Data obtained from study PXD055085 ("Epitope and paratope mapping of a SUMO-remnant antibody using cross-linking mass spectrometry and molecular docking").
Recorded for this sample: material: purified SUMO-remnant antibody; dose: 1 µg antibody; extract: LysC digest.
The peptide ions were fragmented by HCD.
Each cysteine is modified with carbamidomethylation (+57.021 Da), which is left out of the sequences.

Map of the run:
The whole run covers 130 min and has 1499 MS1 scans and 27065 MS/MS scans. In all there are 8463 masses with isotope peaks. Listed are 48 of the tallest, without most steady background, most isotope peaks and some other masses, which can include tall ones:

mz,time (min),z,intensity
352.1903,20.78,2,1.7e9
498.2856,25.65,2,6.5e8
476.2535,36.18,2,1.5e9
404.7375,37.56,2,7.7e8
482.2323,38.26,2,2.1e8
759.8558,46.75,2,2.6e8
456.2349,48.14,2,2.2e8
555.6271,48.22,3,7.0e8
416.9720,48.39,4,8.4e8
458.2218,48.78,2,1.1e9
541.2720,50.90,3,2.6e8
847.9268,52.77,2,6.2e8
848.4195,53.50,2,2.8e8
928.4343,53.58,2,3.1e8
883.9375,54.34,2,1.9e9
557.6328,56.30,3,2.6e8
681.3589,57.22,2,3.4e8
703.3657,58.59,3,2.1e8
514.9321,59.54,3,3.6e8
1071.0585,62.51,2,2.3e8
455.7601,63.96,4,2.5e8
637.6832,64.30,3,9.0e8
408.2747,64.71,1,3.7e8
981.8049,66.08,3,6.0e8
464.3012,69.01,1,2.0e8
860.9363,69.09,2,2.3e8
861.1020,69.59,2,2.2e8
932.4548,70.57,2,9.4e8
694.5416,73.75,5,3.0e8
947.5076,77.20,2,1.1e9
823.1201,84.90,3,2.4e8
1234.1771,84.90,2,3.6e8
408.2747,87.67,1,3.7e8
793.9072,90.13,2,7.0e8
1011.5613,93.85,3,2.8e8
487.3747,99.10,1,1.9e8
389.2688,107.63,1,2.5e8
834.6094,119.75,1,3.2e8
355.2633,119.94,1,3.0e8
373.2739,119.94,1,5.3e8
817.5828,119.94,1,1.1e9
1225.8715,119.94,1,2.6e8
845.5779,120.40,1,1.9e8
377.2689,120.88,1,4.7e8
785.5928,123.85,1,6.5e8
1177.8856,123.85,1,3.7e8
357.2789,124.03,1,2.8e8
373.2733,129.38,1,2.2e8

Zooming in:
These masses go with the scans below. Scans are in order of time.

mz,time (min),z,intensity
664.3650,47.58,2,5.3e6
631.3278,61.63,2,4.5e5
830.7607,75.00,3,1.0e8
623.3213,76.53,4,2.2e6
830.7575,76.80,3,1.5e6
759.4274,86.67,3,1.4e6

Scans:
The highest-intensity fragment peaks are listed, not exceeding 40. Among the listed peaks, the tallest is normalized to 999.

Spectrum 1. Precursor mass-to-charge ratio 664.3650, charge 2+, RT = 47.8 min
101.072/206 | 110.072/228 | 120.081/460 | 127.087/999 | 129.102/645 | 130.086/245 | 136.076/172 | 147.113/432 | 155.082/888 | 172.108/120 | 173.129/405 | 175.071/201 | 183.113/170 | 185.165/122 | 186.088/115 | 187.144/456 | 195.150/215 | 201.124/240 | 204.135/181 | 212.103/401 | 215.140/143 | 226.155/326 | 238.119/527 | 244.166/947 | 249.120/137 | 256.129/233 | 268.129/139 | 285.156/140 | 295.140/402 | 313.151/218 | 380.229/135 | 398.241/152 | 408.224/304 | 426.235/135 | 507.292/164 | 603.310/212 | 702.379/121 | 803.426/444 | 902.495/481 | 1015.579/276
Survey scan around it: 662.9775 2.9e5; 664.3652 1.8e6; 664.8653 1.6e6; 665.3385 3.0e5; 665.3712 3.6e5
Putative peptide: GPGTLVTVSSGQPK (prob. 99%)
Matched peaks: a(2) at 127.087, y(2) at 244.166, b(2) at 155.082, y(1)-H2O at 129.102, internal-PGT-H2O at 238.119, y(9) at 902.495, internal-TL-CO at 187.144, y(8) at 803.426, y(1) at 147.113, internal-VT-CO at 173.129, b(4)-H2O at 295.140, b(3) at 212.103, y(2)-H2O at 226.155, b(5)-H2O at 408.224, y(10) at 1015.579, y(1)-NH3 at 130.086, internal-VT at 201.124, internal-PGT at 256.129, b(4) at 313.151, y(6) at 603.310, Q immonium at 101.072, internal-SS at 175.071, internal-VT-H2O at 183.113, b(6)-H2O at 507.292, a(5) at 398.241, internal-TL at 215.140, a(4) at 285.156, b(5) at 426.235, y(7) at 702.379, internal-GQ at 186.088

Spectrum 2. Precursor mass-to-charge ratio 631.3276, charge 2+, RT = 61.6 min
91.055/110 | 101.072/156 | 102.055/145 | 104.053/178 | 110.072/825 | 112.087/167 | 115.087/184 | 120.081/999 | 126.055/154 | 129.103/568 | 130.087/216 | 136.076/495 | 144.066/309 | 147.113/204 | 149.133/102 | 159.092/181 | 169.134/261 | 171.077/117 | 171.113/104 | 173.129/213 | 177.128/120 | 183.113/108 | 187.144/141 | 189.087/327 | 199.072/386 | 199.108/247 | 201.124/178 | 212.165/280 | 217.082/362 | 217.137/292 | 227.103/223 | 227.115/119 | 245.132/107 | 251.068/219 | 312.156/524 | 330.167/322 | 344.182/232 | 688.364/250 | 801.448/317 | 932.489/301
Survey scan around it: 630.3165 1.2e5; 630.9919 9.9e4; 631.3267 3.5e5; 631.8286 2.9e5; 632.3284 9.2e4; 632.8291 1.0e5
Putative peptide: DTLMISRTPEV (prob. 99%)
Matched peaks: b(3)-H2O at 312.156, b(2)-H2O at 199.072, b(2) at 217.082, a(2) at 189.087, b(3) at 330.167, y(7) at 801.448, y(8) at 932.489, y(6) at 688.364, y(3) at 344.182, M immonium at 104.053, R-NH3 immonium at 112.087, E immonium at 102.055

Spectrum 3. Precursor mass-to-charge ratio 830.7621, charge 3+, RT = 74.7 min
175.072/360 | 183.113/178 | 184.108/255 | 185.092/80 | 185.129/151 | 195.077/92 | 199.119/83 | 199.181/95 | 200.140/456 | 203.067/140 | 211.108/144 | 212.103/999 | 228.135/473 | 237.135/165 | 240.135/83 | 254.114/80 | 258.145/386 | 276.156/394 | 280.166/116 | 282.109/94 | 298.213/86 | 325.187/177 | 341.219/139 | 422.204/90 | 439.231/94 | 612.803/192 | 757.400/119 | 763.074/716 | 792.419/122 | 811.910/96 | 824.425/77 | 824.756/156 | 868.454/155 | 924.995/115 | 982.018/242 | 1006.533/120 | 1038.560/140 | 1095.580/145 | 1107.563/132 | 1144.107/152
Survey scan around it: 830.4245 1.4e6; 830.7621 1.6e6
Putative peptide: DSPNLNLIALVDRSPRYSSDEK at M+1 (prob. 90%)
Matched peaks: y(20)^3+ at 763.074, y(2) at 276.156, y(2)-H2O at 258.145, a(2) at 175.072, y(17)^2+ at 982.018, y(10)^2+ at 612.803, internal-PNL at 325.187, precursor-NH3^3+ at 824.756, y(15)^2+ at 868.454, y(20)^2+ at 1144.107, y(19)^2+ at 1095.580, y(18)^2+ at 1038.560, b(2) at 203.067, internal-LNL at 341.219, b(20)^2+ at 1107.563, b(18)^2+ at 1006.533, y(16)^2+ at 924.995, y(14)^2+ at 811.910, b(3)-H2O at 282.109, internal-PNLN at 439.231, internal-LIA at 298.213, precursor-H2O^3+ at 824.425

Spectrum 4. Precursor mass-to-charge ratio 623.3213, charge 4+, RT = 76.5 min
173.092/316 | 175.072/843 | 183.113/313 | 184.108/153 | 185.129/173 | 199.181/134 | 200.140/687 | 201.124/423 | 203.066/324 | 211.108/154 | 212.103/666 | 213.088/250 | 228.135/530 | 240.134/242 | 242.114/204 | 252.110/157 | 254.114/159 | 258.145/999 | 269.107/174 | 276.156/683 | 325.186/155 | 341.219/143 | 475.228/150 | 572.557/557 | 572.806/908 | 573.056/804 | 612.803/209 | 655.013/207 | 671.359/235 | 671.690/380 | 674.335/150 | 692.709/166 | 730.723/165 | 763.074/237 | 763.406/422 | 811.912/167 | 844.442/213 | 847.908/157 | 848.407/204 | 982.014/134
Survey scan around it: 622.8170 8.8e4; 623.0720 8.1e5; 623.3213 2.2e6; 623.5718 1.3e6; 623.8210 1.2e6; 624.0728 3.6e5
Putative peptide: DSPNLNLIALVDRSPRYSSDEK at M+1 (prob. 85%)
Matched peaks: y(2)-H2O at 258.145, y(20)^4+ iso1 at 572.806, a(2) at 175.072, y(20)^4+ iso2 at 573.056, y(2) at 276.156, y(20)^4+ at 572.557, y(20)^3+ iso1 at 763.406, b(18)^3+ iso1 at 671.690, b(2) at 203.066, y(20)^3+ at 763.074, b(18)^3+ at 671.359, y(10)^2+ at 612.803, y(17)^3+ at 655.013, y(14)^2+ at 811.912, y(18)^3+ at 692.709, y(19)^3+ at 730.723, internal-PNL at 325.186, internal-LNL at 341.219, y(17)^2+ at 982.014

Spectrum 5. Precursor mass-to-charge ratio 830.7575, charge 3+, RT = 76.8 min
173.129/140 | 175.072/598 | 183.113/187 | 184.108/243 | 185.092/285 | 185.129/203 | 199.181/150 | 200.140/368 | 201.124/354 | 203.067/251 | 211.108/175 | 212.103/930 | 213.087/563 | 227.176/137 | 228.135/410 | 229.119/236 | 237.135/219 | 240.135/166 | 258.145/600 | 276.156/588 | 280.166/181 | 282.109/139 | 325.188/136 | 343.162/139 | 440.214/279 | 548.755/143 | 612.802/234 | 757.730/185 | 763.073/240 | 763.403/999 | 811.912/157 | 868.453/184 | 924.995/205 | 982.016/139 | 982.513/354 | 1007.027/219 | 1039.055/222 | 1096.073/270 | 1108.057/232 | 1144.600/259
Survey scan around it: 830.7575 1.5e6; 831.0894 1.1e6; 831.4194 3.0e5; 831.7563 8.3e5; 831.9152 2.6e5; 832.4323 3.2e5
Putative peptide: DSPNLN[Deamidated]LIALVDRSPRYSSDEK (prob. 90%)
Matched peaks: y(20)^3+ at 763.403, y(2)-H2O at 258.145, a(2) at 175.072, y(2) at 276.156, y(17)^2+ at 982.513, internal-PNLN[Deamidated] at 440.214, y(19)^2+ at 1096.073, y(20)^2+ at 1144.600, b(2) at 203.067, y(10)^2+ at 612.802, b(20)^2+ at 1108.057, y(18)^2+ at 1039.055, b(18)^2+ at 1007.027, y(16)^2+ at 924.995, y(14)^2+ at 811.912, b(3)-H2O at 282.109, internal-NLN[Deamidated] at 343.162, internal-PNL at 325.188

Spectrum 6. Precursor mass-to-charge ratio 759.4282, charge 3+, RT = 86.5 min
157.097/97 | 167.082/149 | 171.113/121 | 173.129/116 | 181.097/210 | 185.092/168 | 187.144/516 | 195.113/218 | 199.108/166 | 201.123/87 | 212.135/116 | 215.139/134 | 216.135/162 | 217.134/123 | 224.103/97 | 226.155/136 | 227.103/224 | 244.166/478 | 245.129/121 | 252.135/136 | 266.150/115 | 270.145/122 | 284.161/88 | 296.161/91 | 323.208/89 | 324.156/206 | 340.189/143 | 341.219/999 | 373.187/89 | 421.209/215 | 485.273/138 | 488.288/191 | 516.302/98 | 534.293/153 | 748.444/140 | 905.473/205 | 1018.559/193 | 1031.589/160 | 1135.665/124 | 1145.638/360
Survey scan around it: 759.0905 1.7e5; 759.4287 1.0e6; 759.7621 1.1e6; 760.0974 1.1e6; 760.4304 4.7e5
Putative peptide: TLQALEFHTVPFQLLARYK at M+1 (prob. 45%)
Matched peaks: a(2) at 187.144, b(2) at 215.139, y(9) at 1135.665

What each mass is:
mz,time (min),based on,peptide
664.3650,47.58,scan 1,GPGTLVTVSSGQPK
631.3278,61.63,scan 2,DTLMISRTPEV
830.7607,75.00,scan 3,DSPNLNLIALVDRSPRYSSDEK at M+1
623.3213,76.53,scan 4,DSPNLNLIALVDRSPRYSSDEK at M+1
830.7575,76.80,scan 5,DSPNLN[Deamidated]LIALVDRSPRYSSDEK
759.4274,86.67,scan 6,TLQALEFHTVPFQLLARYK at M+1 (only a guess)